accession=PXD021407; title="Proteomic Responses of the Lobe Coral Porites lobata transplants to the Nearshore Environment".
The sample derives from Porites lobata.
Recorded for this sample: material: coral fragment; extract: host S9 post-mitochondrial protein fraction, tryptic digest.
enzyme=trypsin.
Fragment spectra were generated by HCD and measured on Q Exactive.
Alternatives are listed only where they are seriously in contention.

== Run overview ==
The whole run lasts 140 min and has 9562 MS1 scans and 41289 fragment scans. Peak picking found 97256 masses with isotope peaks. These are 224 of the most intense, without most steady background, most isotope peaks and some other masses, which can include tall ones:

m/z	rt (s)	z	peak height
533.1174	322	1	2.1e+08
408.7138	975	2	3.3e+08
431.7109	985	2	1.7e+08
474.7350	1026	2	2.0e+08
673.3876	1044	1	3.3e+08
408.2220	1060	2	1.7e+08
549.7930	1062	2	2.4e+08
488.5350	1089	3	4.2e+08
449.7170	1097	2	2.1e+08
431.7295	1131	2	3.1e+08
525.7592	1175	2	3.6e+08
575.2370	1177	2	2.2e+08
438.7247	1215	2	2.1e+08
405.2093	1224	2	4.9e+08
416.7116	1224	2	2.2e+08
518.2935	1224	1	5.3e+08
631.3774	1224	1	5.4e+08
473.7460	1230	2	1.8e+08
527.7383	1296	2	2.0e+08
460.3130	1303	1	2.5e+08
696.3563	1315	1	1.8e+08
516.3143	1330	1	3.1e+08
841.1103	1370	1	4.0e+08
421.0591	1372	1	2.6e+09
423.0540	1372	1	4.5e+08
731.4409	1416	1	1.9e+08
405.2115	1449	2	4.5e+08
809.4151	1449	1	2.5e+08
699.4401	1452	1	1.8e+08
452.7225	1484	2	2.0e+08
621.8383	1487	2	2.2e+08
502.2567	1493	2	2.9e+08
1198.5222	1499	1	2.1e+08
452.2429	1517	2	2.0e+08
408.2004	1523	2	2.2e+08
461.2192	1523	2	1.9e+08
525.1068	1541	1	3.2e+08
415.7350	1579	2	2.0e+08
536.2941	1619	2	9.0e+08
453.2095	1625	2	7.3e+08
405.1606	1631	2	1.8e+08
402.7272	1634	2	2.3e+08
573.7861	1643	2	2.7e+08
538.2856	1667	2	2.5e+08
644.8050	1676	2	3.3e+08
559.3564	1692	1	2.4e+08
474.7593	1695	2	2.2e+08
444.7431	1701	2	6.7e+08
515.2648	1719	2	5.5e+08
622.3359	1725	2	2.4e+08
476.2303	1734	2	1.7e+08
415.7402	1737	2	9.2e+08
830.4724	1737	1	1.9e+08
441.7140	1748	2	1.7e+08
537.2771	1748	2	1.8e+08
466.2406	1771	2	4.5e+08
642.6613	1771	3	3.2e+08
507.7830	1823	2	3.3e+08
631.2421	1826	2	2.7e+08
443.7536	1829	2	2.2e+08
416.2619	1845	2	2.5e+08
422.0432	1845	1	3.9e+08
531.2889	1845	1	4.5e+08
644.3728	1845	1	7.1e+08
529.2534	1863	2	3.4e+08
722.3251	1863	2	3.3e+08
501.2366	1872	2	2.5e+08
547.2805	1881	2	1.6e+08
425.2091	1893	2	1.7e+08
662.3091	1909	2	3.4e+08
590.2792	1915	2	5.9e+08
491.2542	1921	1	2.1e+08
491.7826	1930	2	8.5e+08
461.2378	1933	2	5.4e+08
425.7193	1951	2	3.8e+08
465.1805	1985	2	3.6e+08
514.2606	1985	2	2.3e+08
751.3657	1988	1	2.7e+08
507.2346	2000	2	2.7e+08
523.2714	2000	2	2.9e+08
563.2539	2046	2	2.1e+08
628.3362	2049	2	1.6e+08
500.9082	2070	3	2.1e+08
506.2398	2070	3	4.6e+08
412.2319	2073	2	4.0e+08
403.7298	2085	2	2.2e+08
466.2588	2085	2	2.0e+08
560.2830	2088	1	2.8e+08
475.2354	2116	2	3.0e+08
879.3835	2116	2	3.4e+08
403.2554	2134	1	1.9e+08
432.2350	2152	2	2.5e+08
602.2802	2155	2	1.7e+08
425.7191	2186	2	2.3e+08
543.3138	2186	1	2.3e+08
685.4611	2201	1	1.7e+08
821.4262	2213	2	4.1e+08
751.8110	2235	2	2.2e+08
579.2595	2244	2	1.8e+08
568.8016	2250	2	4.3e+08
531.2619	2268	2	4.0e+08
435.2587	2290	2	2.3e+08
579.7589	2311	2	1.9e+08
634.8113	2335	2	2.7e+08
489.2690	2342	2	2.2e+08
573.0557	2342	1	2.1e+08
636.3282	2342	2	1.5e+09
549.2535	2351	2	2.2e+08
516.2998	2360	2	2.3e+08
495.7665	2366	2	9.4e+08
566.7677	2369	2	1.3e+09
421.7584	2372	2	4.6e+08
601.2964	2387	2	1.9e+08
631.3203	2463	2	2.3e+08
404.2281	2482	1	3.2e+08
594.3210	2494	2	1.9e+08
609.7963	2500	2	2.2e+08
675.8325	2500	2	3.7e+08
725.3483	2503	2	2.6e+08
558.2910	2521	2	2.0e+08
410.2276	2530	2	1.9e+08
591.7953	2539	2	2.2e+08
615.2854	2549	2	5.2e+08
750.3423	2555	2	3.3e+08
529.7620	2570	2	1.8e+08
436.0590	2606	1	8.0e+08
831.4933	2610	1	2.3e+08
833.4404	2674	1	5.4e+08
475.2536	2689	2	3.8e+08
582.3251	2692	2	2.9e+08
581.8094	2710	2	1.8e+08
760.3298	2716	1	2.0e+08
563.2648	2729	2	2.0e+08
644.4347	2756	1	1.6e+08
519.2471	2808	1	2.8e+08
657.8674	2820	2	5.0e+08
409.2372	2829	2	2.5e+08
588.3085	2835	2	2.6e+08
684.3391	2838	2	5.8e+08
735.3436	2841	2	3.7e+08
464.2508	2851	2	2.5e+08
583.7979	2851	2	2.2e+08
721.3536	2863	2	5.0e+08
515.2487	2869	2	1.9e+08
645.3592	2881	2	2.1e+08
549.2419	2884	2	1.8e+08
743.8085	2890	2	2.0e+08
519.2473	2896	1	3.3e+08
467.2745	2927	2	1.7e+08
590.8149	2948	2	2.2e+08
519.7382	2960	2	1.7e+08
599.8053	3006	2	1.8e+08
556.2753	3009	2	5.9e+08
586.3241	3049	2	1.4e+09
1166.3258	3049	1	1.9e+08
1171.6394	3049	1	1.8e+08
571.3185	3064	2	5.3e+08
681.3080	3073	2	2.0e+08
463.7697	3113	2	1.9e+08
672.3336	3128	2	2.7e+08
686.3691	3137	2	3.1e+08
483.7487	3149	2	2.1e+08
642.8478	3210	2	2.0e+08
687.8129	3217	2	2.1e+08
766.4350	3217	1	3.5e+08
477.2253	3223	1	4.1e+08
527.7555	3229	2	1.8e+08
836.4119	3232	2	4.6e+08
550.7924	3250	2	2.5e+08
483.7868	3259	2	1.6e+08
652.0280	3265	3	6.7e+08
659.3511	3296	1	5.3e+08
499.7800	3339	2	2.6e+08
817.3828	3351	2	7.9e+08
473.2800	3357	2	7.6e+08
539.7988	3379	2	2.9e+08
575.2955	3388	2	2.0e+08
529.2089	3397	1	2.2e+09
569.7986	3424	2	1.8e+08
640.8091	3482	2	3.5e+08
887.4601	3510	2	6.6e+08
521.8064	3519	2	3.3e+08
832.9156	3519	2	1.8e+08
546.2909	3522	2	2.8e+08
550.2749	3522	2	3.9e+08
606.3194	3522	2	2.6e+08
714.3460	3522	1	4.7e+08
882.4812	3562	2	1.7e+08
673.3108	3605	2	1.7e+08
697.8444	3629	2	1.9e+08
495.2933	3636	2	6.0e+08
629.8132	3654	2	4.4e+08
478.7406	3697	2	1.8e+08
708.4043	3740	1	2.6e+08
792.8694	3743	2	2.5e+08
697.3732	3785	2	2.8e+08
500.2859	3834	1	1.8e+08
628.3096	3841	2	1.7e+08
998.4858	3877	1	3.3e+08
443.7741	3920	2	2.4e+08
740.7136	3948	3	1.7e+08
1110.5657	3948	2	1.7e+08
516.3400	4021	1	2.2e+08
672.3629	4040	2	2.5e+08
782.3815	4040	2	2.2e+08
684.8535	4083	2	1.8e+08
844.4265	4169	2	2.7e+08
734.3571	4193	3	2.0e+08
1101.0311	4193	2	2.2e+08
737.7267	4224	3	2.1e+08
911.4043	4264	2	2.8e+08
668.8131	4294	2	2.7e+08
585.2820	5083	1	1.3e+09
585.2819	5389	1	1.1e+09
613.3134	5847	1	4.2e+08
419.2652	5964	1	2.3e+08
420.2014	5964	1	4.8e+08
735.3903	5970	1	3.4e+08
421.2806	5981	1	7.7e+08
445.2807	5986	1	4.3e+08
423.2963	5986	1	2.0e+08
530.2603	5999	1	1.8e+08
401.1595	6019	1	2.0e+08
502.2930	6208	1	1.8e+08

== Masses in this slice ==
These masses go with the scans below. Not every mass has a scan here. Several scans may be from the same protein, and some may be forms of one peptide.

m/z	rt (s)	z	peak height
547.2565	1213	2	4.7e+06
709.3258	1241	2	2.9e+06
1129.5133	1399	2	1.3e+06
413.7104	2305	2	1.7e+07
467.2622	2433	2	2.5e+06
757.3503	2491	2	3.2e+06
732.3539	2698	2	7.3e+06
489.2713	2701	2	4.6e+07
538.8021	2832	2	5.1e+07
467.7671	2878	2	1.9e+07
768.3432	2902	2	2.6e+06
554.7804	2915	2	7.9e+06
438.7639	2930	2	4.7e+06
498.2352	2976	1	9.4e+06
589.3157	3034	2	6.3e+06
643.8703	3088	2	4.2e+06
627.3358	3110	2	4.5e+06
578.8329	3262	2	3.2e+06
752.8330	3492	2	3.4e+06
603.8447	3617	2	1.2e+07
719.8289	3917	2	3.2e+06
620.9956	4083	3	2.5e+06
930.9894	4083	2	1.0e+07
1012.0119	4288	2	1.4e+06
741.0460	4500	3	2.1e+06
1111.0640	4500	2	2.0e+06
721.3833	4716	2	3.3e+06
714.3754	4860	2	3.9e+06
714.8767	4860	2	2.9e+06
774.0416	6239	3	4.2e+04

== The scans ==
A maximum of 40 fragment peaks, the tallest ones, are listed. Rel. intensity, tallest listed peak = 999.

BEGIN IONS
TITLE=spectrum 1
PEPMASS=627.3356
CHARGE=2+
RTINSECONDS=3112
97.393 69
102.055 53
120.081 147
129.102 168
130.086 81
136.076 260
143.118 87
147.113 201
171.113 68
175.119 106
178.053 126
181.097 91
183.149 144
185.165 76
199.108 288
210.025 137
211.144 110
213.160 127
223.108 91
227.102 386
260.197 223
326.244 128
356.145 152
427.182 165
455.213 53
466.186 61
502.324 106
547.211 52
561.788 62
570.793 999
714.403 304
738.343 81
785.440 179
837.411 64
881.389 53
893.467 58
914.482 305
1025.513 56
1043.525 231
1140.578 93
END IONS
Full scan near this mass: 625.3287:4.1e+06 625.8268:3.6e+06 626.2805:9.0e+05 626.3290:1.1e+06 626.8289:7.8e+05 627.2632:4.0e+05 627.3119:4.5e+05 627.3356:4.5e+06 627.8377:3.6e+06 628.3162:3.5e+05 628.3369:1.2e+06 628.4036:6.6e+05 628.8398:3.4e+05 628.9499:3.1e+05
Suggested sequence: IPEEAPDLELK, probability 0.99
From: BRO1 domain-containing protein (PLOB_00015488, A0ABN8R7S9)
Fragment matches: 102.055 [immonium E], 129.102 [y1-H2O], 130.086 [y1-NH3], 147.113 [y1], 183.149 [a2], 199.108 [internal PE-CO], 211.144 [b2], 227.102 [internal PE], 260.197 [y2], 356.145 [internal PEE], 427.182 [internal PEEA], 455.213 [internal PDLE], 502.324 [y4], 561.788 [y10-H2O++], 570.793 [y10++], 714.403 [y6], 785.440 [y7], 914.482 [y8], 1025.513 [y9-H2O], 1043.525 [y9], 1140.578 [y10]

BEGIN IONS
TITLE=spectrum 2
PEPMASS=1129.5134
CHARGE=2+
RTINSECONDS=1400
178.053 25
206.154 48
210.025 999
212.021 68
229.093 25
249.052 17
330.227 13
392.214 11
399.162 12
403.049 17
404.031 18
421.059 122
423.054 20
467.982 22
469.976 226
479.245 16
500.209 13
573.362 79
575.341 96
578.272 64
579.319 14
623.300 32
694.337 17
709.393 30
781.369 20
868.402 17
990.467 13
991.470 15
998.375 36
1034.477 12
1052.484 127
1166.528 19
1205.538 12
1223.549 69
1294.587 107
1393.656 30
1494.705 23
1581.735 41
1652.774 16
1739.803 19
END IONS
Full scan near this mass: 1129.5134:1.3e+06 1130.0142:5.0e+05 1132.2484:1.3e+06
Suggested sequence: NNSTTSASTVAGNPSSSAGSSGTSK via the M+1 peak, probability 0.99
From: Serine/threonine protein phosphatase 2A regulatory subunit (PLOB_00020454, A0ABN8NJ80)
Fragment matches: 229.093 [b2], 392.214 [y4], 399.162 [b4-H2O], 479.245 [y5], 500.209 [b5-H2O], 623.300 [y7], 694.337 [y8], 781.369 [y9], 868.402 [y10], 1034.477 [b11], 1052.484 [y12], 1166.528 [y13], 1205.538 [b13], 1223.549 [y14], 1294.587 [y15], 1393.656 [y16], 1494.705 [y17], 1581.735 [y18], 1652.774 [y19], 1739.803 [y20]

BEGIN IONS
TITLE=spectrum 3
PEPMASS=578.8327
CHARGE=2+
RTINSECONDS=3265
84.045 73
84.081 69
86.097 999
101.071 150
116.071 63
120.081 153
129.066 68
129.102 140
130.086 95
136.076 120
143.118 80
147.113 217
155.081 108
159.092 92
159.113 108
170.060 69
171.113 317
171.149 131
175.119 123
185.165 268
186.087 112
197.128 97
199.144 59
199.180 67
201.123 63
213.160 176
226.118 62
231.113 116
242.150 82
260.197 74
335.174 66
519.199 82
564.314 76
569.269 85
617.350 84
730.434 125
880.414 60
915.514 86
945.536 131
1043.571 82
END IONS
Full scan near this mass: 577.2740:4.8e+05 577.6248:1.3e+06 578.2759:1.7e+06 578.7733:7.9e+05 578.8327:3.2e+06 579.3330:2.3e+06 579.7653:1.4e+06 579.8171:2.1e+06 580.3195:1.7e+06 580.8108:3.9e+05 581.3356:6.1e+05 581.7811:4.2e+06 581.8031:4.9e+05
Suggested sequence: LGAGQIEEVIK, probability 0.99
From: NADH dehydrogenase [ubiquinone] 1 alpha subcomplex subunit 5 (PLOB_00032949, A0ABN8NYZ0)
Fragment matches: 84.045 [immonium E-H2O], 84.081 [immonium K-NH3], 86.097 [immonium L/I], 101.071 [immonium Q], 129.066 [internal GA], 129.102 [y1-H2O], 130.086 [y1-NH3], 143.118 [a2], 147.113 [y1], 171.113 [b2], 185.165 [internal VI-CO], 186.087 [internal GQ], 213.160 [internal VI], 242.150 [b3], 260.197 [y2], 617.350 [y5], 730.434 [y6], 915.514 [y8], 1043.571 [y10]

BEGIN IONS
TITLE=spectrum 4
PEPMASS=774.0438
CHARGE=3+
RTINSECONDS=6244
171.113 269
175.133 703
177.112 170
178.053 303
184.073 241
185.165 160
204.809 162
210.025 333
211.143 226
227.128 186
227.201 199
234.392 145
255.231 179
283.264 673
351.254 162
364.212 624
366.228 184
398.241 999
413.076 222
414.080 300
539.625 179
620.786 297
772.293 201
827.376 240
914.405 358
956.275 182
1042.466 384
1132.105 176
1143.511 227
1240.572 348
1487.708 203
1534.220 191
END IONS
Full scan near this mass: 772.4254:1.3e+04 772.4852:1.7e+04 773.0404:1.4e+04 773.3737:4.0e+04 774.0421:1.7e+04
Suggested sequence: no reliable match

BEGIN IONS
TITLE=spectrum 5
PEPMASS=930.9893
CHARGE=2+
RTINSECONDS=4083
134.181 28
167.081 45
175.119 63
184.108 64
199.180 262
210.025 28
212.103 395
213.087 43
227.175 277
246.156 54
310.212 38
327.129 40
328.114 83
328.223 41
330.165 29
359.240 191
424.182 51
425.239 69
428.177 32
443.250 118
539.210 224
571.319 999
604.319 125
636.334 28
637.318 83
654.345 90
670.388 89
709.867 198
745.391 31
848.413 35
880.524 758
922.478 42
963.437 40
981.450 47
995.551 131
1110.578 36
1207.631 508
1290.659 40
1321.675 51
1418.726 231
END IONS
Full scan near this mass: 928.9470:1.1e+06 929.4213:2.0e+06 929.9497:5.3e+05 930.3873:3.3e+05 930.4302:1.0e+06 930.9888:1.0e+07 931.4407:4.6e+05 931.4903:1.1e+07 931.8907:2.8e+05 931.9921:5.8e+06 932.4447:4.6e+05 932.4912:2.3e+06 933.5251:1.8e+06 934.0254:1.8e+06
Suggested sequence: LLTDPNPDDPLVPDIAR, probability 0.99
From: UBC core domain-containing protein (PLOB_00025400, A0ABN8MV54)
Fragment matches: 175.119 [y1], 184.108 [internal PN-CO], 199.180 [a2], 212.103 [internal PN], 213.087 [internal DP], 227.175 [b2], 246.156 [y2], 310.212 [b3-H2O], 327.129 [internal DPN], 328.114 [internal PDD], 328.223 [b3], 330.165 [internal LTD], 359.240 [y3], 424.182 [internal DPNP], 425.239 [b4-H2O], 428.177 [internal TDPN], 443.250 [b4], 539.210 [internal PNPDD], 571.319 [y5], 604.319 [y11++], 636.334 [b6-H2O], 637.318 [b6-NH3], 654.345 [b6], 670.388 [y6], 709.867 [y13++], 848.413 [b8-H2O], 880.524 [y8], 922.478 [p-NH3++], 963.437 [b9-H2O], 981.450 [b9], 995.551 [y9], 1110.578 [y10], 1207.631 [y11], 1290.659 [b12], 1321.675 [y12], 1418.726 [y13]

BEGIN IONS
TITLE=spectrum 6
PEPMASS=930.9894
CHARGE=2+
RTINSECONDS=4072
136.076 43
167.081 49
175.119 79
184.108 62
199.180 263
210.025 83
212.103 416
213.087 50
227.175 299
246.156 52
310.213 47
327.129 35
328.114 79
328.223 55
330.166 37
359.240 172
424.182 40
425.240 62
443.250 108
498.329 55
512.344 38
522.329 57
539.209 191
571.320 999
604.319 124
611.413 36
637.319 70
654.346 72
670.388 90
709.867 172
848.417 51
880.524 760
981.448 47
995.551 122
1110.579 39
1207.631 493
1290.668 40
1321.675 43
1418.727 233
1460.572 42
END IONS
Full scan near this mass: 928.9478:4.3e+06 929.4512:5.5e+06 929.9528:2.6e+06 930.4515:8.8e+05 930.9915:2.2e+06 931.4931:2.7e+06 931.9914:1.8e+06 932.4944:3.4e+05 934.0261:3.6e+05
The same precursor as scan 5 and at about the same time. The peaks in common include that scan's y8, y9, y10, y11, y11++, y12, y13 and y13++.
Suggested sequence: LLTDPNPDDPLVPDIAR, probability 0.99
From: UBC core domain-containing protein (PLOB_00025400, A0ABN8MV54)
Fragment matches: 175.119 [y1], 184.108 [internal PN-CO], 199.180 [a2], 212.103 [internal PN], 213.087 [internal DP], 227.175 [b2], 246.156 [y2], 310.213 [b3-H2O], 327.129 [internal DPN], 328.114 [internal PDD], 328.223 [b3], 330.166 [internal LTD], 359.240 [y3], 424.182 [internal DPNP], 425.240 [b4-H2O], 443.250 [b4], 539.209 [internal PNPDD], 571.320 [y5], 604.319 [y11++], 637.319 [b6-NH3], 654.346 [b6], 670.388 [y6], 709.867 [y13++], 848.417 [b8-H2O], 880.524 [y8], 981.448 [b9], 995.551 [y9], 1110.579 [y10], 1207.631 [y11], 1290.668 [b12], 1321.675 [y12], 1418.727 [y13]

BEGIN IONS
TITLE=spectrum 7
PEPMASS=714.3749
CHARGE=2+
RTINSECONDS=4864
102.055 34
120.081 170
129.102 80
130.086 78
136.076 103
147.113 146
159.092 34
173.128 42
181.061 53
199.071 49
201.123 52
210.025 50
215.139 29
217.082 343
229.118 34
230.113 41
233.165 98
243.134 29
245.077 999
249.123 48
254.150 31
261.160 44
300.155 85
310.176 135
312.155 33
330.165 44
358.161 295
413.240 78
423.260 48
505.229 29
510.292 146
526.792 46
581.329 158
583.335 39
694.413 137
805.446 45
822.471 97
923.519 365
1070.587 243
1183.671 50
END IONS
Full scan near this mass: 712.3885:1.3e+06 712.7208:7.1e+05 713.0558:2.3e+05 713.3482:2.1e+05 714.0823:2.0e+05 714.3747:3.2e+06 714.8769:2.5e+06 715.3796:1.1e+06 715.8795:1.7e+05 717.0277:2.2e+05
Suggested sequence: DELFTQIASLYK, probability 0.99
From: ADP-ribosylhydrolase ARH1 (PLOB_00035784, A0ABN8MVT5)
Fragment matches: 102.055 [immonium E], 120.081 [immonium F], 129.102 [y1-H2O], 130.086 [y1-NH3], 136.076 [immonium Y], 147.113 [y1], 173.128 [internal SL-CO], 201.123 [internal SL], 215.139 [internal EL-CO], 217.082 [a2], 230.113 [internal TQ], 233.165 [internal LF-CO], 243.134 [internal EL], 245.077 [b2], 249.123 [internal FT], 261.160 [internal LF], 310.176 [y2], 330.165 [a3], 358.161 [b3], 423.260 [y3], 505.229 [b4], 510.292 [y4], 526.792 [y9-H2O++], 581.329 [y5], 583.335 [y10-H2O++], 694.413 [y6], 805.446 [y7-NH3], 822.471 [y7], 923.519 [y8], 1070.587 [y9], 1183.671 [y10]

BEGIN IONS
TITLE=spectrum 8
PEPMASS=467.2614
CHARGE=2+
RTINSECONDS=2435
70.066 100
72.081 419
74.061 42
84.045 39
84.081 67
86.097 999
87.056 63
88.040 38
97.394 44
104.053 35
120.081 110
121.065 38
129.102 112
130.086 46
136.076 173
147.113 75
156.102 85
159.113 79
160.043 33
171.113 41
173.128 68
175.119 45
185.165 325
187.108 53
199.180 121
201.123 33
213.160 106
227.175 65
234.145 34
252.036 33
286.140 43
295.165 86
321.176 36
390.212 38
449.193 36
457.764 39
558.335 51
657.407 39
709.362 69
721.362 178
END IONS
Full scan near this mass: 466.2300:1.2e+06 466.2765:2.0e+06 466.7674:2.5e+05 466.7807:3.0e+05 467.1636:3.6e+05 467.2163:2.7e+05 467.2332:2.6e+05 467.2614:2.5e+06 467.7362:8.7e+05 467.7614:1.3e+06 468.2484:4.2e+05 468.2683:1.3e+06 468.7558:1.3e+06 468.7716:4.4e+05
Suggested sequence: not identified

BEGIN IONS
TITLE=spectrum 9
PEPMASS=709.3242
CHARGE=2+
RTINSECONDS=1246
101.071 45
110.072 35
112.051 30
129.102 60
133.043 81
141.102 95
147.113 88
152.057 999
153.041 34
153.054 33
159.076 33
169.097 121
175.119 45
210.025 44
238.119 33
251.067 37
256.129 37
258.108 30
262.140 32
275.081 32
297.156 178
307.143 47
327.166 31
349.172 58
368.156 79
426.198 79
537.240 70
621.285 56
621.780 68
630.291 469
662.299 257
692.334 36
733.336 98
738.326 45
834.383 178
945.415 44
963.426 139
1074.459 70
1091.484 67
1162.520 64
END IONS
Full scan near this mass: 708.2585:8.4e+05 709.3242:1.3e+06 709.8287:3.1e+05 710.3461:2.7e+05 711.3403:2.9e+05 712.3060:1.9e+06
Suggested sequence: ASPAQETAPSESDK, probability 0.99
From: Uncharacterized protein (PLOB_00042262, A0ABN8PEB1)
Fragment matches: 101.071 [immonium Q], 129.102 [y1-H2O], 141.102 [internal PA-CO], 147.113 [y1], 159.076 [b2], 169.097 [internal PA], 238.119 [b3-H2O], 256.129 [b3], 258.108 [internal QE], 262.140 [y2], 297.156 [internal PAQ], 327.166 [b4], 349.172 [y3], 426.198 [internal PAQE], 537.240 [y10-H2O++], 621.285 [y12-H2O++], 621.780 [y12-NH3++], 630.291 [y12++], 662.299 [y6], 733.336 [y7], 834.383 [y8], 945.415 [y9-H2O], 963.426 [y9], 1074.459 [y10-NH3], 1091.484 [y10], 1162.520 [y11]

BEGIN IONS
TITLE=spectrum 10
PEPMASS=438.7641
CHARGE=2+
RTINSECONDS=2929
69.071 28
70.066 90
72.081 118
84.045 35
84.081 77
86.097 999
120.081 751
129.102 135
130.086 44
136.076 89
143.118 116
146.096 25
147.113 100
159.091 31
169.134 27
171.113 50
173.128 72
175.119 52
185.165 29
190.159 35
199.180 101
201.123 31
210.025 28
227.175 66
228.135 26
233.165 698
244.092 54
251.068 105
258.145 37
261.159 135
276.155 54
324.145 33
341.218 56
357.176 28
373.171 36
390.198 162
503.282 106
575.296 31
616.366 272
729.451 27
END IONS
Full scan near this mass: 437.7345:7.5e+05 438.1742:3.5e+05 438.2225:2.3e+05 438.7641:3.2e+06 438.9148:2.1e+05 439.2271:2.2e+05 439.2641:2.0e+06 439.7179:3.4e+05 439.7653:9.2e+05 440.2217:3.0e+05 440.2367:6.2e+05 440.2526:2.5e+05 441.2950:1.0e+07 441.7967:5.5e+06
Suggested sequence: FILQVEK, probability 0.80 / FIILEGGK, probability 0.10
More than one sequence is compatible with the scan.
Fragment matches under the best match: 72.081 [immonium V], 84.045 [immonium E-H2O], 84.081 [immonium K-NH3], 86.097 [immonium L/I], 120.081 [immonium F], 129.102 [y1-H2O], 130.086 [y1-NH3], 147.113 [y1], 199.180 [internal IL-CO], 227.175 [internal IL], 228.135 [internal QV], 233.165 [a2], 258.145 [y2-H2O], 261.159 [b2], 276.155 [y2], 341.218 [internal LQV], 357.176 [internal QVE], 503.282 [y4], 616.366 [y5], 729.451 [y6]

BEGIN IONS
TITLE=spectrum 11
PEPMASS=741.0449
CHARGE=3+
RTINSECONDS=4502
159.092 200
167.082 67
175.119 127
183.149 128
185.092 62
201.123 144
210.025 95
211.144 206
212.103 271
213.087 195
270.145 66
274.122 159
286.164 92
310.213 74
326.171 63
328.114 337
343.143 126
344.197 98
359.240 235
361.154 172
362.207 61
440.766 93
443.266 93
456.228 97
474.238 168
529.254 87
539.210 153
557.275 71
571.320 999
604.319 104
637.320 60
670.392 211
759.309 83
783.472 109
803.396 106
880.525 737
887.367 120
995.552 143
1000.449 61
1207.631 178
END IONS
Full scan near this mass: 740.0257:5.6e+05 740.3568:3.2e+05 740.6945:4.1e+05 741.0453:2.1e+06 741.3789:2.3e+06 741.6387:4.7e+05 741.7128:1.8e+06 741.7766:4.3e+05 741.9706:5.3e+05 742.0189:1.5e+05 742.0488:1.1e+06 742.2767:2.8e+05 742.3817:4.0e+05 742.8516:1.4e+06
Compared with scan 6, this peptide measures about 360.15 Da heavier. Recurring here: that scan's y1, y3, y5, y6, y8, y9, y11 and y11++. Moved by the same mass: that scan's b4 to 803.396 (b7 here).
Suggested sequence: IC(+57.02)SLLTDPNPDDPLVPDIAR, probability 0.99
From: UBC core domain-containing protein (PLOB_00025400, A0ABN8MV54)
Fragment matches: 175.119 [y1], 183.149 [internal PL-CO], 185.092 [internal DP-CO], 201.123 [internal SL], 211.144 [internal PL], 212.103 [internal PN], 213.087 [internal DP], 274.122 [b2], 286.164 [y5++], 310.213 [internal PLV], 326.171 [internal DPL], 328.114 [internal PDD], 343.143 [b3-H2O], 359.240 [y3], 361.154 [b3], 440.766 [y8++], 456.228 [b4-H2O], 474.238 [b4], 539.210 [internal PNPDD], 571.320 [y5], 604.319 [y11++], 637.320 [internal PDDPLV], 670.392 [y6], 783.472 [y7], 803.396 [b7], 880.525 [y8], 995.552 [y9], 1207.631 [y11]

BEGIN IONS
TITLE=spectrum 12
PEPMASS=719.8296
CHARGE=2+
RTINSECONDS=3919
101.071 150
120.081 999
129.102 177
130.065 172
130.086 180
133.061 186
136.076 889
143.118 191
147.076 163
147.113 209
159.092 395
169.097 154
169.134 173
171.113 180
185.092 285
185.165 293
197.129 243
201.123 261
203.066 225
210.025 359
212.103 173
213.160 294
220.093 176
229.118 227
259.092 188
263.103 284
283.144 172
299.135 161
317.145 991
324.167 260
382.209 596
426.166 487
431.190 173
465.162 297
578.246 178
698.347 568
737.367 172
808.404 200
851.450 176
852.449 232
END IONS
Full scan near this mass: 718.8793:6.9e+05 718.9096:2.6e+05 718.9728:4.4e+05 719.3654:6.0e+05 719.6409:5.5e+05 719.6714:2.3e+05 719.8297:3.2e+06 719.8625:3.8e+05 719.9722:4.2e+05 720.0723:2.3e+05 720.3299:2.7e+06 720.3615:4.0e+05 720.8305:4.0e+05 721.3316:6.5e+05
Suggested sequence: SDFDLYPVANPSN, probability 0.99
From: Transporter (PLOB_00002938, A0ABN8NB50)
Fragment matches: 120.081 [immonium F], 133.061 [y1], 136.076 [immonium Y], 143.118 [internal VA-CO], 169.134 [internal PV-CO], 171.113 [internal VA], 185.092 [internal PS], 197.129 [internal PV], 201.123 [internal DL-CO], 203.066 [b2], 212.103 [internal NP], 220.093 [y2], 229.118 [internal DL], 263.103 [internal DF], 299.135 [y3-H2O], 317.145 [y3], 382.209 [internal PVAN], 431.190 [y4], 465.162 [b4], 578.246 [b5], 698.347 [y7]

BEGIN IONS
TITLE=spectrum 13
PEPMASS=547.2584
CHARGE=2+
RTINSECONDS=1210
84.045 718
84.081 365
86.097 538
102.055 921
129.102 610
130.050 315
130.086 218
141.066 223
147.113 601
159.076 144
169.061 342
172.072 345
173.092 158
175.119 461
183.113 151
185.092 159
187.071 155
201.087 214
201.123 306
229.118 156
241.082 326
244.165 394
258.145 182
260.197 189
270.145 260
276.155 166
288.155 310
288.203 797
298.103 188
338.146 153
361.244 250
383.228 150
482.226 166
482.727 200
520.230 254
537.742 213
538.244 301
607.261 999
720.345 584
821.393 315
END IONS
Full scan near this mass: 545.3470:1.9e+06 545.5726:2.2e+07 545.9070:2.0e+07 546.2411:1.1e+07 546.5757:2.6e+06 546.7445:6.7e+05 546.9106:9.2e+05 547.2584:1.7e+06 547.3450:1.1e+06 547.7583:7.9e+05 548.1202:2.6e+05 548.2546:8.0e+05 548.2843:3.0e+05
Suggested sequence: GNTTLSNC(+57.02)AR, probability 0.99
From: ADP-ribosylhydrolase ARH1 (PLOB_00035784, A0ABN8MVT5)
Fragment matches: 86.097 [immonium L/I], 172.072 [b2], 175.119 [y1], 520.230 [y4], 607.261 [y5], 720.345 [y6], 821.393 [y7]

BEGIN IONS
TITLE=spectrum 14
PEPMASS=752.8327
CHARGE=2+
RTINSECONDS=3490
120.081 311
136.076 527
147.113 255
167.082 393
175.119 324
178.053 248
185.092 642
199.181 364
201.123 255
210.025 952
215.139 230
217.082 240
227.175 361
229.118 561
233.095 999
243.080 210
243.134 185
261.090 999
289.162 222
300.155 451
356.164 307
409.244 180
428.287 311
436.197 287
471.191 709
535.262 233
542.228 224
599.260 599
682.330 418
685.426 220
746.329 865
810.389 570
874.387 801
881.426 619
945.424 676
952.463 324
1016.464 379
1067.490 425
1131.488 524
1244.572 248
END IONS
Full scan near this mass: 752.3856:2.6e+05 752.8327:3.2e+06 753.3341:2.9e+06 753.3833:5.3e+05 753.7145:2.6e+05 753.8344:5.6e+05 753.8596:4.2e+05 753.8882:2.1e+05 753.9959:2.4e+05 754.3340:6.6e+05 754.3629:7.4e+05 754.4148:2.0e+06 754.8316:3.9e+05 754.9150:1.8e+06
Suggested sequence: none found

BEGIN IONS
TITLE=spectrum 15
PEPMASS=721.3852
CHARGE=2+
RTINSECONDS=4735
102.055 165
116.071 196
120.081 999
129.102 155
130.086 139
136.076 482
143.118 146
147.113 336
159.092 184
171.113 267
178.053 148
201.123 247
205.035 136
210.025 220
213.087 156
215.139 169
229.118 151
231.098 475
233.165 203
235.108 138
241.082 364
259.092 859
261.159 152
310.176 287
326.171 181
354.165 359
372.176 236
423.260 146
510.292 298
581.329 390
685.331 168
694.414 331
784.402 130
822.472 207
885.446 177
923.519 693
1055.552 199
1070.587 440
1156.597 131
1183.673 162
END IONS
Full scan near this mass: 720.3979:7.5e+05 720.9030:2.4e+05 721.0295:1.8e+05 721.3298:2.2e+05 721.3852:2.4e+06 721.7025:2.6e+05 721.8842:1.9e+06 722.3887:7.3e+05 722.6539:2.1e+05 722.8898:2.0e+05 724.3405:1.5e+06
Suggested sequence: EELFTQIASLYK, probability 0.99
From: a variant or close relative of ADP-ribosylhydrolase ARH1 (PLOB_00035784, A0ABN8MVT5)
Fragment matches: 102.055 [a1], 120.081 [immonium F], 129.102 [y1-H2O], 130.086 [y1-NH3], 136.076 [immonium Y], 147.113 [y1], 201.123 [internal SL], 231.098 [a2], 233.165 [internal LF-CO], 241.082 [b2-H2O], 259.092 [b2], 261.159 [internal LF], 310.176 [y2], 354.165 [b3-H2O], 372.176 [b3], 423.260 [y3], 510.292 [y4], 581.329 [y5], 694.414 [y6], 822.472 [y7], 923.519 [y8], 1070.587 [y9], 1183.673 [y10]

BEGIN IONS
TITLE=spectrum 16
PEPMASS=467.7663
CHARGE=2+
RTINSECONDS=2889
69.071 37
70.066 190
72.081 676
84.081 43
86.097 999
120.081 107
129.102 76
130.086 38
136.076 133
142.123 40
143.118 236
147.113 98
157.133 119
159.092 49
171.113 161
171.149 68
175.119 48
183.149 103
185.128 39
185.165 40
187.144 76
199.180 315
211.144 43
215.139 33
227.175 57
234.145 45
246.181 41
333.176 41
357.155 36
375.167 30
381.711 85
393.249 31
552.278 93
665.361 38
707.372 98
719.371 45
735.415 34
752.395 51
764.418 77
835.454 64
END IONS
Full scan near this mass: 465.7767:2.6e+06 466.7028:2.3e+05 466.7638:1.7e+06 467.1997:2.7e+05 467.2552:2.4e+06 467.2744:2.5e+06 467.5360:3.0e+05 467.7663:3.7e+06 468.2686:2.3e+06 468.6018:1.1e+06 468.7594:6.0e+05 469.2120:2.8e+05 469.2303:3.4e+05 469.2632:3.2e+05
Suggested sequence: VAEELFVK, probability 0.75
From: ADP-ribosylhydrolase ARH1 (PLOB_00035784, A0ABN8MVT5), if the peptide is right
Fragment matches: 72.081 [immonium V], 84.081 [immonium K-NH3], 86.097 [immonium L/I], 120.081 [immonium F], 129.102 [y1-H2O], 130.086 [y1-NH3], 143.118 [a2], 147.113 [y1], 171.113 [b2], 246.181 [y2], 393.249 [y3], 764.418 [y6], 835.454 [y7]

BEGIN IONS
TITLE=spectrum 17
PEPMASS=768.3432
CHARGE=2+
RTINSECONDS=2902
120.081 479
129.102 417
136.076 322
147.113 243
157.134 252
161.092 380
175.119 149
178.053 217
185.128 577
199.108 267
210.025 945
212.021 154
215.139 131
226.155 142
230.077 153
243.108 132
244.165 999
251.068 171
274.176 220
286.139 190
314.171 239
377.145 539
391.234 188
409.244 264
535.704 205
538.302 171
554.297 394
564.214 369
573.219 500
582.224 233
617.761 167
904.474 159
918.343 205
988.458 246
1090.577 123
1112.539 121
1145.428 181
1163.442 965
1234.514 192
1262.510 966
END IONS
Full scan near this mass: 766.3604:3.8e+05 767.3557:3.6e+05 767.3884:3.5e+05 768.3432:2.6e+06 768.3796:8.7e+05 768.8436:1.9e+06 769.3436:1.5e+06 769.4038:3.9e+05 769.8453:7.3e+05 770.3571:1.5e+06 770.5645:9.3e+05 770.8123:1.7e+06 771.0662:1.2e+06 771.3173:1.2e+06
Suggested sequence: AMFHGGDSDSTGVIAA, probability 0.85
From: ADP-ribosylhydrolase ARH1 (PLOB_00035784, A0ABN8MVT5)
Fragment matches: 120.081 [immonium F], 161.092 [y2], 230.077 [internal GGD], 274.176 [y3], 573.219 [b12-H2O++], 582.224 [b12++], 918.343 [b9], 1145.428 [b12-H2O], 1163.442 [b12], 1234.514 [a13], 1262.510 [b13]

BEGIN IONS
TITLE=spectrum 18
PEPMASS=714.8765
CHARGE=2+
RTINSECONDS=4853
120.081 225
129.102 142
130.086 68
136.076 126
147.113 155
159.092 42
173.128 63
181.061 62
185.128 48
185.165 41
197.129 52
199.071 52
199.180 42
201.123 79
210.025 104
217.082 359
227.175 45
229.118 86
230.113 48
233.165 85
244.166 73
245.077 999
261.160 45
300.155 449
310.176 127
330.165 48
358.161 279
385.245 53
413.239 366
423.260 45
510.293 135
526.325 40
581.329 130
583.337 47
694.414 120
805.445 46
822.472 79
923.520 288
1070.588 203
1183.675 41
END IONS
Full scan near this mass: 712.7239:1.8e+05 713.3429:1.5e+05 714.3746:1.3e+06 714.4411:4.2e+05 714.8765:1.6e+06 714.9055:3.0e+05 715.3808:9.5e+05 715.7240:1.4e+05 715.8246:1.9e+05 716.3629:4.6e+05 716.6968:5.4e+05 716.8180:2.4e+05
Suggested sequence: DELFTQIASLYK via the M+1 peak, probability 0.99
From: ADP-ribosylhydrolase ARH1 (PLOB_00035784, A0ABN8MVT5)
Fragment matches: 120.081 [immonium F], 129.102 [y1-H2O], 130.086 [y1-NH3], 136.076 [immonium Y], 147.113 [y1], 173.128 [internal SL-CO], 185.128 [internal IA], 201.123 [internal SL], 217.082 [a2], 230.113 [internal TQ], 233.165 [internal LF-CO], 245.077 [b2], 261.160 [internal LF], 310.176 [y2], 330.165 [a3], 358.161 [b3], 385.245 [internal IASL], 423.260 [y3], 510.293 [y4], 581.329 [y5], 583.337 [y10-H2O++], 694.414 [y6], 805.445 [y7-NH3], 822.472 [y7], 923.520 [y8], 1070.588 [y9], 1183.675 [y10]

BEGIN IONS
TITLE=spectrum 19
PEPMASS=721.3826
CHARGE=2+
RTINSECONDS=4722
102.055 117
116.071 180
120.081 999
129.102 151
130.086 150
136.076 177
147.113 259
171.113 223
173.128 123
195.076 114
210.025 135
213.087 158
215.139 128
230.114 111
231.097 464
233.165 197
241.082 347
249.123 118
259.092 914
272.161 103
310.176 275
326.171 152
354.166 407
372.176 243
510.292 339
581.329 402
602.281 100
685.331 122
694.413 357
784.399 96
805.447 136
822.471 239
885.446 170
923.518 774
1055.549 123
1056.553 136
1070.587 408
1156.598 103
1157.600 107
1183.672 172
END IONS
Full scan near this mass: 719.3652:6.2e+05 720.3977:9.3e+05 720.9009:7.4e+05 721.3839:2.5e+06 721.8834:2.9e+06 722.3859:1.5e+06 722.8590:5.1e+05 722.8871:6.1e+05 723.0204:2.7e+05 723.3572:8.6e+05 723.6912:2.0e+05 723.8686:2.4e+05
Same precursor as scan 15 and at about the same time. The peaks in common include that scan's y2, y4, y5, y6, y7, y8, y9 and y10.
Suggested sequence: EELFTQIASLYK, probability 0.99
From: a variant or close relative of ADP-ribosylhydrolase ARH1 (PLOB_00035784, A0ABN8MVT5)
Fragment matches: 102.055 [a1], 120.081 [immonium F], 129.102 [y1-H2O], 130.086 [y1-NH3], 136.076 [immonium Y], 147.113 [y1], 230.114 [internal TQ], 231.097 [a2], 241.082 [b2-H2O], 249.123 [internal FT], 259.092 [b2], 272.161 [internal IAS], 310.176 [y2], 354.166 [b3-H2O], 372.176 [b3], 510.292 [y4], 581.329 [y5], 602.281 [b5-H2O], 694.413 [y6], 805.447 [y7-NH3], 822.471 [y7], 923.518 [y8], 1070.587 [y9], 1183.672 [y10]
Likely also present: VALTGLTVAEYFR, charge 2, m/z 720.40; its peaks: 171.113 [b2], 685.331 [y5], 784.399 [y6], 885.446 [y7], 1055.549 [y9], 1156.598 [y10]

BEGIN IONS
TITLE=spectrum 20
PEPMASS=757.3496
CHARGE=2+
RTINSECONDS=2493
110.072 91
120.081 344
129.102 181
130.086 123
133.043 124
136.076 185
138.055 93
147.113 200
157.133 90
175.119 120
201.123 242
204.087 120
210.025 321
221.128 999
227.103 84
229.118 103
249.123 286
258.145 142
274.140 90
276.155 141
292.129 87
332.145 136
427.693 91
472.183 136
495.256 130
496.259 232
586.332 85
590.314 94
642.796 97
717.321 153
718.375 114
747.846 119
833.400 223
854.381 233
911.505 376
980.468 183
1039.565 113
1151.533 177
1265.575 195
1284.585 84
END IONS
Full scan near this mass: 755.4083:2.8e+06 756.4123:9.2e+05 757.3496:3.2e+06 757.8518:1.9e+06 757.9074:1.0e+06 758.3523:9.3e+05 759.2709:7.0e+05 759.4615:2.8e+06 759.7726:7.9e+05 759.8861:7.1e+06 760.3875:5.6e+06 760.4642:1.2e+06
Suggested sequence: TFNGNFDQNTVEK, probability 0.99
From: Uncharacterized protein (PLOB_00031002, A0ABN8MUT8)
Fragment matches: 120.081 [immonium F], 129.102 [y1-H2O], 130.086 [y1-NH3], 147.113 [y1], 201.123 [internal TV], 221.128 [a2], 229.118 [internal VE], 249.123 [b2], 258.145 [y2-H2O], 276.155 [y2], 590.314 [y5], 718.375 [y6], 833.400 [y7], 980.468 [y8], 1151.533 [y10], 1265.575 [y11]

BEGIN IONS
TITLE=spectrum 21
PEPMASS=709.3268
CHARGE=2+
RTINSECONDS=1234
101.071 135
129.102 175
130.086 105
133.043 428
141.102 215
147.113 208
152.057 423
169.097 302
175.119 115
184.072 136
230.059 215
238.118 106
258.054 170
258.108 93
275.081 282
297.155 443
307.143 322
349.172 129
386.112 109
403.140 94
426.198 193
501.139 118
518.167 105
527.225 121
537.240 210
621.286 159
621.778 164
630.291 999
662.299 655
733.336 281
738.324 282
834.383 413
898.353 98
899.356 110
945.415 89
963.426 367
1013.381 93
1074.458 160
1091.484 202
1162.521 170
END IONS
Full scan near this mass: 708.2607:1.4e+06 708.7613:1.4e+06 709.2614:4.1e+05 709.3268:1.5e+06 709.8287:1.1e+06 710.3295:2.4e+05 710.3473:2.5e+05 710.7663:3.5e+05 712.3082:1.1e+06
Same precursor as scan 9 and at about the same time. The peaks in common include scan 9's y3, y6, y7, y8, y9, y10, y11 and y12++.
Suggested sequence: ASPAQETAPSESDK, probability 0.99
From: Uncharacterized protein (PLOB_00042262, A0ABN8PEB1)
Fragment matches: 101.071 [immonium Q], 129.102 [y1-H2O], 130.086 [y1-NH3], 141.102 [internal PA-CO], 147.113 [y1], 169.097 [internal PA], 238.118 [b3-H2O], 258.108 [internal QE], 297.155 [internal PAQ], 349.172 [y3], 426.198 [internal PAQE], 537.240 [y10-H2O++], 621.286 [y12-H2O++], 621.778 [y12-NH3++], 630.291 [y12++], 662.299 [y6], 733.336 [y7], 834.383 [y8], 945.415 [y9-H2O], 963.426 [y9], 1074.458 [y10-NH3], 1091.484 [y10], 1162.521 [y11]

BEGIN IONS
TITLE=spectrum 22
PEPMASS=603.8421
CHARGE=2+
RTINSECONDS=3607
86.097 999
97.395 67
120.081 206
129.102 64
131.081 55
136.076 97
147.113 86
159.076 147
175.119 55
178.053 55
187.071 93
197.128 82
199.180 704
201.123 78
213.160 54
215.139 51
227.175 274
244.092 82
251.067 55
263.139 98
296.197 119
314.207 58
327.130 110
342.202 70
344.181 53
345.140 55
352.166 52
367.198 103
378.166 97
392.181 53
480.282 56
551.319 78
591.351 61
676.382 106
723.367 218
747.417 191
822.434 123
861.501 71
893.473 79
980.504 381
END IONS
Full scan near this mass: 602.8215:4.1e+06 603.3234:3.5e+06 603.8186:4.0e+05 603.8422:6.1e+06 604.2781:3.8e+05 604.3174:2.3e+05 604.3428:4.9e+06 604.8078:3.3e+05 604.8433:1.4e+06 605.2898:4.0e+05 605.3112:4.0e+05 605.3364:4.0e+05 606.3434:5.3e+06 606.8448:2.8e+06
Suggested sequence: LLSAVGDALGYK, probability 0.99
From: ADP-ribosylhydrolase ARH1 (PLOB_00035784, A0ABN8MVT5)
Fragment matches: 86.097 [immonium L/I], 129.102 [y1-H2O], 131.081 [internal SA-CO], 136.076 [immonium Y], 147.113 [y1], 159.076 [internal SA], 187.071 [internal DA], 199.180 [a2], 201.123 [internal LS], 227.175 [b2], 244.092 [internal GDA], 296.197 [b3-H2O], 314.207 [b3], 367.198 [y3], 480.282 [y4], 551.319 [y5], 723.367 [y7], 822.434 [y8], 893.473 [y9], 980.504 [y10]

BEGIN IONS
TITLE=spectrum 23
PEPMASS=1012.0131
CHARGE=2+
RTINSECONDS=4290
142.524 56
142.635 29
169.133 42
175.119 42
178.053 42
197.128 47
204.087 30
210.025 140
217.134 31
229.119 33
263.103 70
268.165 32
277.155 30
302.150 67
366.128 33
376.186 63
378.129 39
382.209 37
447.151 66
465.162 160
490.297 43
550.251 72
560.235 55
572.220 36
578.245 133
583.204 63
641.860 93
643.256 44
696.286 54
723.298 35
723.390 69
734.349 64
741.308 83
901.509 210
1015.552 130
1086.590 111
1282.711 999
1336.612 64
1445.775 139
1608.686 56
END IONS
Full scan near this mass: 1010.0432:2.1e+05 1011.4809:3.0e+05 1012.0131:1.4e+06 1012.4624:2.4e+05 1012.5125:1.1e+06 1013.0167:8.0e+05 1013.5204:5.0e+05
Against scan 12, the neutral mass is about 584.37 Da heavier. Recurring here: that scan's b4 and b5. Shifted by that mass: that scan's y3 to 901.509 (y8 here), y4 to 1015.552 (y9 here), y7 to 1282.711 (y12 here).
Suggested sequence: SDFDLYPVANPSNITLTR, probability 0.90
From: Transporter (PLOB_00002938, A0ABN8NB50)
Fragment matches: 169.133 [internal PV-CO], 175.119 [y1], 197.128 [internal PV], 229.119 [internal DL], 263.103 [internal DF], 268.165 [internal PVA], 277.155 [internal LY], 376.186 [internal FDL], 378.129 [internal DFD], 382.209 [internal PVAN], 447.151 [b4-H2O], 465.162 [b4], 490.297 [y4], 550.251 [a5], 560.235 [b5-H2O], 578.245 [b5], 641.860 [y12++], 723.298 [b6-H2O], 723.390 [y13++], 741.308 [b6], 901.509 [y8], 1015.552 [y9], 1086.590 [y10], 1282.711 [y12], 1445.775 [y13]

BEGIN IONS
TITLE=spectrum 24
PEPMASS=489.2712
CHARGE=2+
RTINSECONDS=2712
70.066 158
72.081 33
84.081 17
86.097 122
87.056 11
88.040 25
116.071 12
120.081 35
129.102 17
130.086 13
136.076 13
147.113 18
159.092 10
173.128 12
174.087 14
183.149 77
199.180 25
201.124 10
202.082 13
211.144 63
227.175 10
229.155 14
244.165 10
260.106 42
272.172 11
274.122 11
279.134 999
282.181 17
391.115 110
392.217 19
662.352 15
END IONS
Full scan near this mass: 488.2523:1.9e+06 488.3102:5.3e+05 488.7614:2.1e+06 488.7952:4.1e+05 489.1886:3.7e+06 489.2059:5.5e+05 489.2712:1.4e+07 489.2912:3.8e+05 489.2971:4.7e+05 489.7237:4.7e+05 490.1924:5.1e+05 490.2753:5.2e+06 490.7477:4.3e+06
Suggested sequence: TLTC(+57.02)LLEK, probability 0.55
From: Reverse transcriptase domain-containing protein (PLOB_00012031, A0ABN8QYQ1), if the peptide is right
Fragment matches: 84.081 [immonium K-NH3], 86.097 [immonium L/I], 129.102 [y1-H2O], 130.086 [y1-NH3], 147.113 [y1], 662.352 [y5]

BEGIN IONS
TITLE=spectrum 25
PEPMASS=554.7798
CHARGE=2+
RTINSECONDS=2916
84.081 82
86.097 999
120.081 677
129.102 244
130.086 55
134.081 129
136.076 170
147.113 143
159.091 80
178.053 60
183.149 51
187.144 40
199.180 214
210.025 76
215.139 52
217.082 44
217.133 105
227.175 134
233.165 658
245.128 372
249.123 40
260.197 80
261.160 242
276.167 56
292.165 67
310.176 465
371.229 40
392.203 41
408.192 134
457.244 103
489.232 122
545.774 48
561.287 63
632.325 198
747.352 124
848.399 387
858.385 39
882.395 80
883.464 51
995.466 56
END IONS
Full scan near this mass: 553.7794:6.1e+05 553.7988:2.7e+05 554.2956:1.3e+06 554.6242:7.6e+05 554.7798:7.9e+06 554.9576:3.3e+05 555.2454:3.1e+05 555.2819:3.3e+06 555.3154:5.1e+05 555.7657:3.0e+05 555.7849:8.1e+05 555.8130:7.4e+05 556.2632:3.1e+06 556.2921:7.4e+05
Suggested sequence: LFTDAGDELK, probability 0.99
From: BRO1 domain-containing protein (PLOB_00015488, A0ABN8R7S9)
Fragment matches: 84.081 [immonium K-NH3], 86.097 [immonium L/I], 120.081 [immonium F], 129.102 [y1-H2O], 130.086 [y1-NH3], 147.113 [y1], 217.082 [internal TD], 233.165 [a2], 249.123 [internal FT], 260.197 [y2], 261.160 [b2], 371.229 [y3-H2O], 489.232 [y9-H2O++], 545.774 [p-H2O++], 561.287 [y5], 632.325 [y6], 747.352 [y7], 848.399 [y8], 995.466 [y9]

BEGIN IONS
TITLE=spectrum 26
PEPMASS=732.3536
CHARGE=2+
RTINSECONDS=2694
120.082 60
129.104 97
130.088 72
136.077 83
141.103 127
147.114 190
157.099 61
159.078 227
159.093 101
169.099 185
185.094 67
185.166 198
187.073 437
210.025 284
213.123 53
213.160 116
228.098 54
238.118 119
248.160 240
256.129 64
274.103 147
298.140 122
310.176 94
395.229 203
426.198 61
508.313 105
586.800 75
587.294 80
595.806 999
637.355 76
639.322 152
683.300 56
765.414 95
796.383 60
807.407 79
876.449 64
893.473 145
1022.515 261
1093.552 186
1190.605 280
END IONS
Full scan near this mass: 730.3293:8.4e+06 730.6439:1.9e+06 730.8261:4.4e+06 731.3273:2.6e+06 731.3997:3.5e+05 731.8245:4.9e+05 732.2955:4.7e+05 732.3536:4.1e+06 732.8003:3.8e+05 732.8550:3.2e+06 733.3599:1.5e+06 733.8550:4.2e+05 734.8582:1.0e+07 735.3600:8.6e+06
Suggested sequence: DASPAEQQELFTK, probability 0.99
From: Serine/threonine protein phosphatase 2A regulatory subunit (PLOB_00020454, A0ABN8NJ80)
Fragment matches: 120.082 [immonium F], 129.104 [y1-H2O], 130.088 [y1-NH3], 141.103 [internal PA-CO], 147.114 [y1], 157.099 [internal SP-CO], 159.078 [a2], 169.099 [internal PA], 185.094 [internal SP], 187.073 [b2], 238.118 [internal ASP-H2O], 248.160 [y2], 256.129 [internal ASP], 274.103 [b3], 298.140 [internal PAE], 395.229 [y3], 426.198 [internal PAEQ], 508.313 [y4], 586.800 [y10-H2O++], 587.294 [y10-NH3++], 595.806 [y10++], 637.355 [y5], 639.322 [y11++], 683.300 [internal PAEQQE], 765.414 [y6], 876.449 [y7-NH3], 893.473 [y7], 1022.515 [y8], 1093.552 [y9], 1190.605 [y10]

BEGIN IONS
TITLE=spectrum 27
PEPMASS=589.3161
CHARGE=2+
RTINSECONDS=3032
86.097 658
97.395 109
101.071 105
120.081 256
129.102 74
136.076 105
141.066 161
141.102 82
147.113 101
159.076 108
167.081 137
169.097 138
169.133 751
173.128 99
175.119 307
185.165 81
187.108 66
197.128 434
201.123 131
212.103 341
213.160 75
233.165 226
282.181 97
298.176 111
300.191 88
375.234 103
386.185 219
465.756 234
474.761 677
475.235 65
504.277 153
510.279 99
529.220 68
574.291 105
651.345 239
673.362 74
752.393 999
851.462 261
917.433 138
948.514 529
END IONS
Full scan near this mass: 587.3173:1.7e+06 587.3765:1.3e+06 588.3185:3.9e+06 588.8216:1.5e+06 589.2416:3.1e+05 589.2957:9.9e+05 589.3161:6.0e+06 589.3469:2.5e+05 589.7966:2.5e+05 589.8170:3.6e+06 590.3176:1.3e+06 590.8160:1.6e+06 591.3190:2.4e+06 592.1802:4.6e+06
Suggested sequence: ASAPVTFESIR, probability 0.99
From: BRO1 domain-containing protein (PLOB_00015488, A0ABN8R7S9)
Fragment matches: 86.097 [immonium L/I], 120.081 [immonium F], 141.066 [b2-H2O], 141.102 [internal AP-CO], 159.076 [b2], 169.097 [internal AP], 169.133 [internal PV-CO], 173.128 [internal VT-CO], 175.119 [y1], 197.128 [internal PV], 201.123 [internal VT], 212.103 [b3-H2O], 298.176 [internal PVT], 375.234 [y3], 465.756 [y8-H2O++], 474.761 [y8++], 504.277 [y4], 510.279 [y9++], 574.291 [internal PVTFE], 651.345 [y5], 752.393 [y6], 851.462 [y7], 948.514 [y8]

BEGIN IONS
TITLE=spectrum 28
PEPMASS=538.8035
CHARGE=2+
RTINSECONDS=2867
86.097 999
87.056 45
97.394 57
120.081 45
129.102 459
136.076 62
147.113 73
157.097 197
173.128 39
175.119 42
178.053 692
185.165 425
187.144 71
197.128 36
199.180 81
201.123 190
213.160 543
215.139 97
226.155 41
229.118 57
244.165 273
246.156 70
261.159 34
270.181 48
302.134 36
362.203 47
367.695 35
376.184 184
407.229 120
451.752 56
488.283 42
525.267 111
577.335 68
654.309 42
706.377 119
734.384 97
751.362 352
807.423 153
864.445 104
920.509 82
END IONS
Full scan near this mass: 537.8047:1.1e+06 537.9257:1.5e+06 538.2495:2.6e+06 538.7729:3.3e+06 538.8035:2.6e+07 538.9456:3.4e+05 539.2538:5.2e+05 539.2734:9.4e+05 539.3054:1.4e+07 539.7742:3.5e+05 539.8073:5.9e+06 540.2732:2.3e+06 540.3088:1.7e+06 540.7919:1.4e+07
Suggested sequence: GVLTEAVYPK, probability 0.99
From: Serine/threonine protein phosphatase 2A regulatory subunit (PLOB_00020454, A0ABN8NJ80)
Fragment matches: 86.097 [immonium L/I], 129.102 [a2], 136.076 [immonium Y], 147.113 [y1], 157.097 [b2], 185.165 [internal VL-CO], 187.144 [internal LT-CO], 197.128 [internal LT-H2O], 213.160 [internal VL], 215.139 [internal LT], 226.155 [y2-H2O], 244.165 [y2], 270.181 [b3], 302.134 [internal TEA], 407.229 [y3], 451.752 [y8-H2O++], 488.283 [y4-H2O], 577.335 [y5], 706.377 [y6], 807.423 [y7], 920.509 [y8]

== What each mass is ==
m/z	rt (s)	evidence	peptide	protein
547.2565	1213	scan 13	GNTTLSNC(+57.02)AR	ADP-ribosylhydrolase ARH1 (A0ABN8MVT5)
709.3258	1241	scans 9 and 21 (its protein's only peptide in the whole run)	ASPAQETAPSESDK	Uncharacterized protein (A0ABN8PEB1) (rests on one peptide)
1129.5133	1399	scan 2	NNSTTSASTVAGNPSSSAGSSGTSK via the M+1 peak	Serine/threonine protein phosphatase 2A regulatory subunit (A0ABN8NJ80)
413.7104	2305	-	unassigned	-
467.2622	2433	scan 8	unassigned	-
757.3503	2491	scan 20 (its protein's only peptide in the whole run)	TFNGNFDQNTVEK	Uncharacterized protein (A0ABN8MUT8) (rests on one peptide)
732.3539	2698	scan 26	DASPAEQQELFTK	Serine/threonine protein phosphatase 2A regulatory subunit (A0ABN8NJ80)
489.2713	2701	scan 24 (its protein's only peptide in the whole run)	TLTC(+57.02)LLEK (uncertain)	Reverse transcriptase domain-containing protein (A0ABN8QYQ1), if the peptide is right (rests on one peptide)
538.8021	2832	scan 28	GVLTEAVYPK	Serine/threonine protein phosphatase 2A regulatory subunit (A0ABN8NJ80)
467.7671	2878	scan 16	VAEELFVK (uncertain)	ADP-ribosylhydrolase ARH1 (A0ABN8MVT5), if the peptide is right
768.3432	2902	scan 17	AMFHGGDSDSTGVIAA	ADP-ribosylhydrolase ARH1 (A0ABN8MVT5)
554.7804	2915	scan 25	LFTDAGDELK	BRO1 domain-containing protein (A0ABN8R7S9)
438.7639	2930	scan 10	FILQVEK (uncertain)	-
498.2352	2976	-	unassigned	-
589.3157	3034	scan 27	ASAPVTFESIR	BRO1 domain-containing protein (A0ABN8R7S9)
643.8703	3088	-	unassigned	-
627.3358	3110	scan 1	IPEEAPDLELK	BRO1 domain-containing protein (A0ABN8R7S9)
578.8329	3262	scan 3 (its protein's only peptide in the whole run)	LGAGQIEEVIK	NADH dehydrogenase [ubiquinone] 1 alpha subcomplex subunit 5 (A0ABN8NYZ0) (rests on one peptide)
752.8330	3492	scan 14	unassigned	-
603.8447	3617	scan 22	LLSAVGDALGYK	ADP-ribosylhydrolase ARH1 (A0ABN8MVT5)
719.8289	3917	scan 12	SDFDLYPVANPSN	Transporter (A0ABN8NB50)
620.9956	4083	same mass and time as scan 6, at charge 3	LLTDPNPDDPLVPDIAR	UBC core domain-containing protein (A0ABN8MV54)
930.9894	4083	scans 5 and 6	LLTDPNPDDPLVPDIAR	UBC core domain-containing protein (A0ABN8MV54)
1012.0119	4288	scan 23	SDFDLYPVANPSNITLTR	Transporter (A0ABN8NB50)
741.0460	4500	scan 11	IC(+57.02)SLLTDPNPDDPLVPDIAR	UBC core domain-containing protein (A0ABN8MV54)
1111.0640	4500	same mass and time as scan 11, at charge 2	IC(+57.02)SLLTDPNPDDPLVPDIAR	UBC core domain-containing protein (A0ABN8MV54)
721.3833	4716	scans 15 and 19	EELFTQIASLYK	a variant or close relative of ADP-ribosylhydrolase ARH1 (A0ABN8MVT5)
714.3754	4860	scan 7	DELFTQIASLYK	ADP-ribosylhydrolase ARH1 (A0ABN8MVT5)
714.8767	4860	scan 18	DELFTQIASLYK via the M+1 peak	ADP-ribosylhydrolase ARH1 (A0ABN8MVT5)
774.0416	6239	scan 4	unassigned	-

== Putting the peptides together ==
- Scans 1, 25 and 27: 3 peptides of BRO1 domain-containing protein (PLOB_00015488, A0ABN8R7S9). These scans cover residues 12-22, 221-230 and 337-347 of its 418 residues.
- Scans 2, 26 and 28: 3 peptides of Serine/threonine protein phosphatase 2A regulatory subunit (PLOB_00020454, A0ABN8NJ80). These scans cover residues 61-73, 113-122 and 467-491 of its 492 residues.
- Scans 5, 6 and 11: 2 peptides of UBC core domain-containing protein (PLOB_00025400, A0ABN8MV54). These scans cover residues 106-125 of its 147 residues.
- Scans 7, 13, 15, 17, 18, 19 and 22: 5 peptides of ADP-ribosylhydrolase ARH1 (PLOB_00035784, A0ABN8MVT5) or of its close relatives. Scan 16 may belong here too.
- Scans 12 and 23: 2 peptides of Transporter (PLOB_00002938, A0ABN8NB50). These scans cover residues 601-618 of its 713 residues.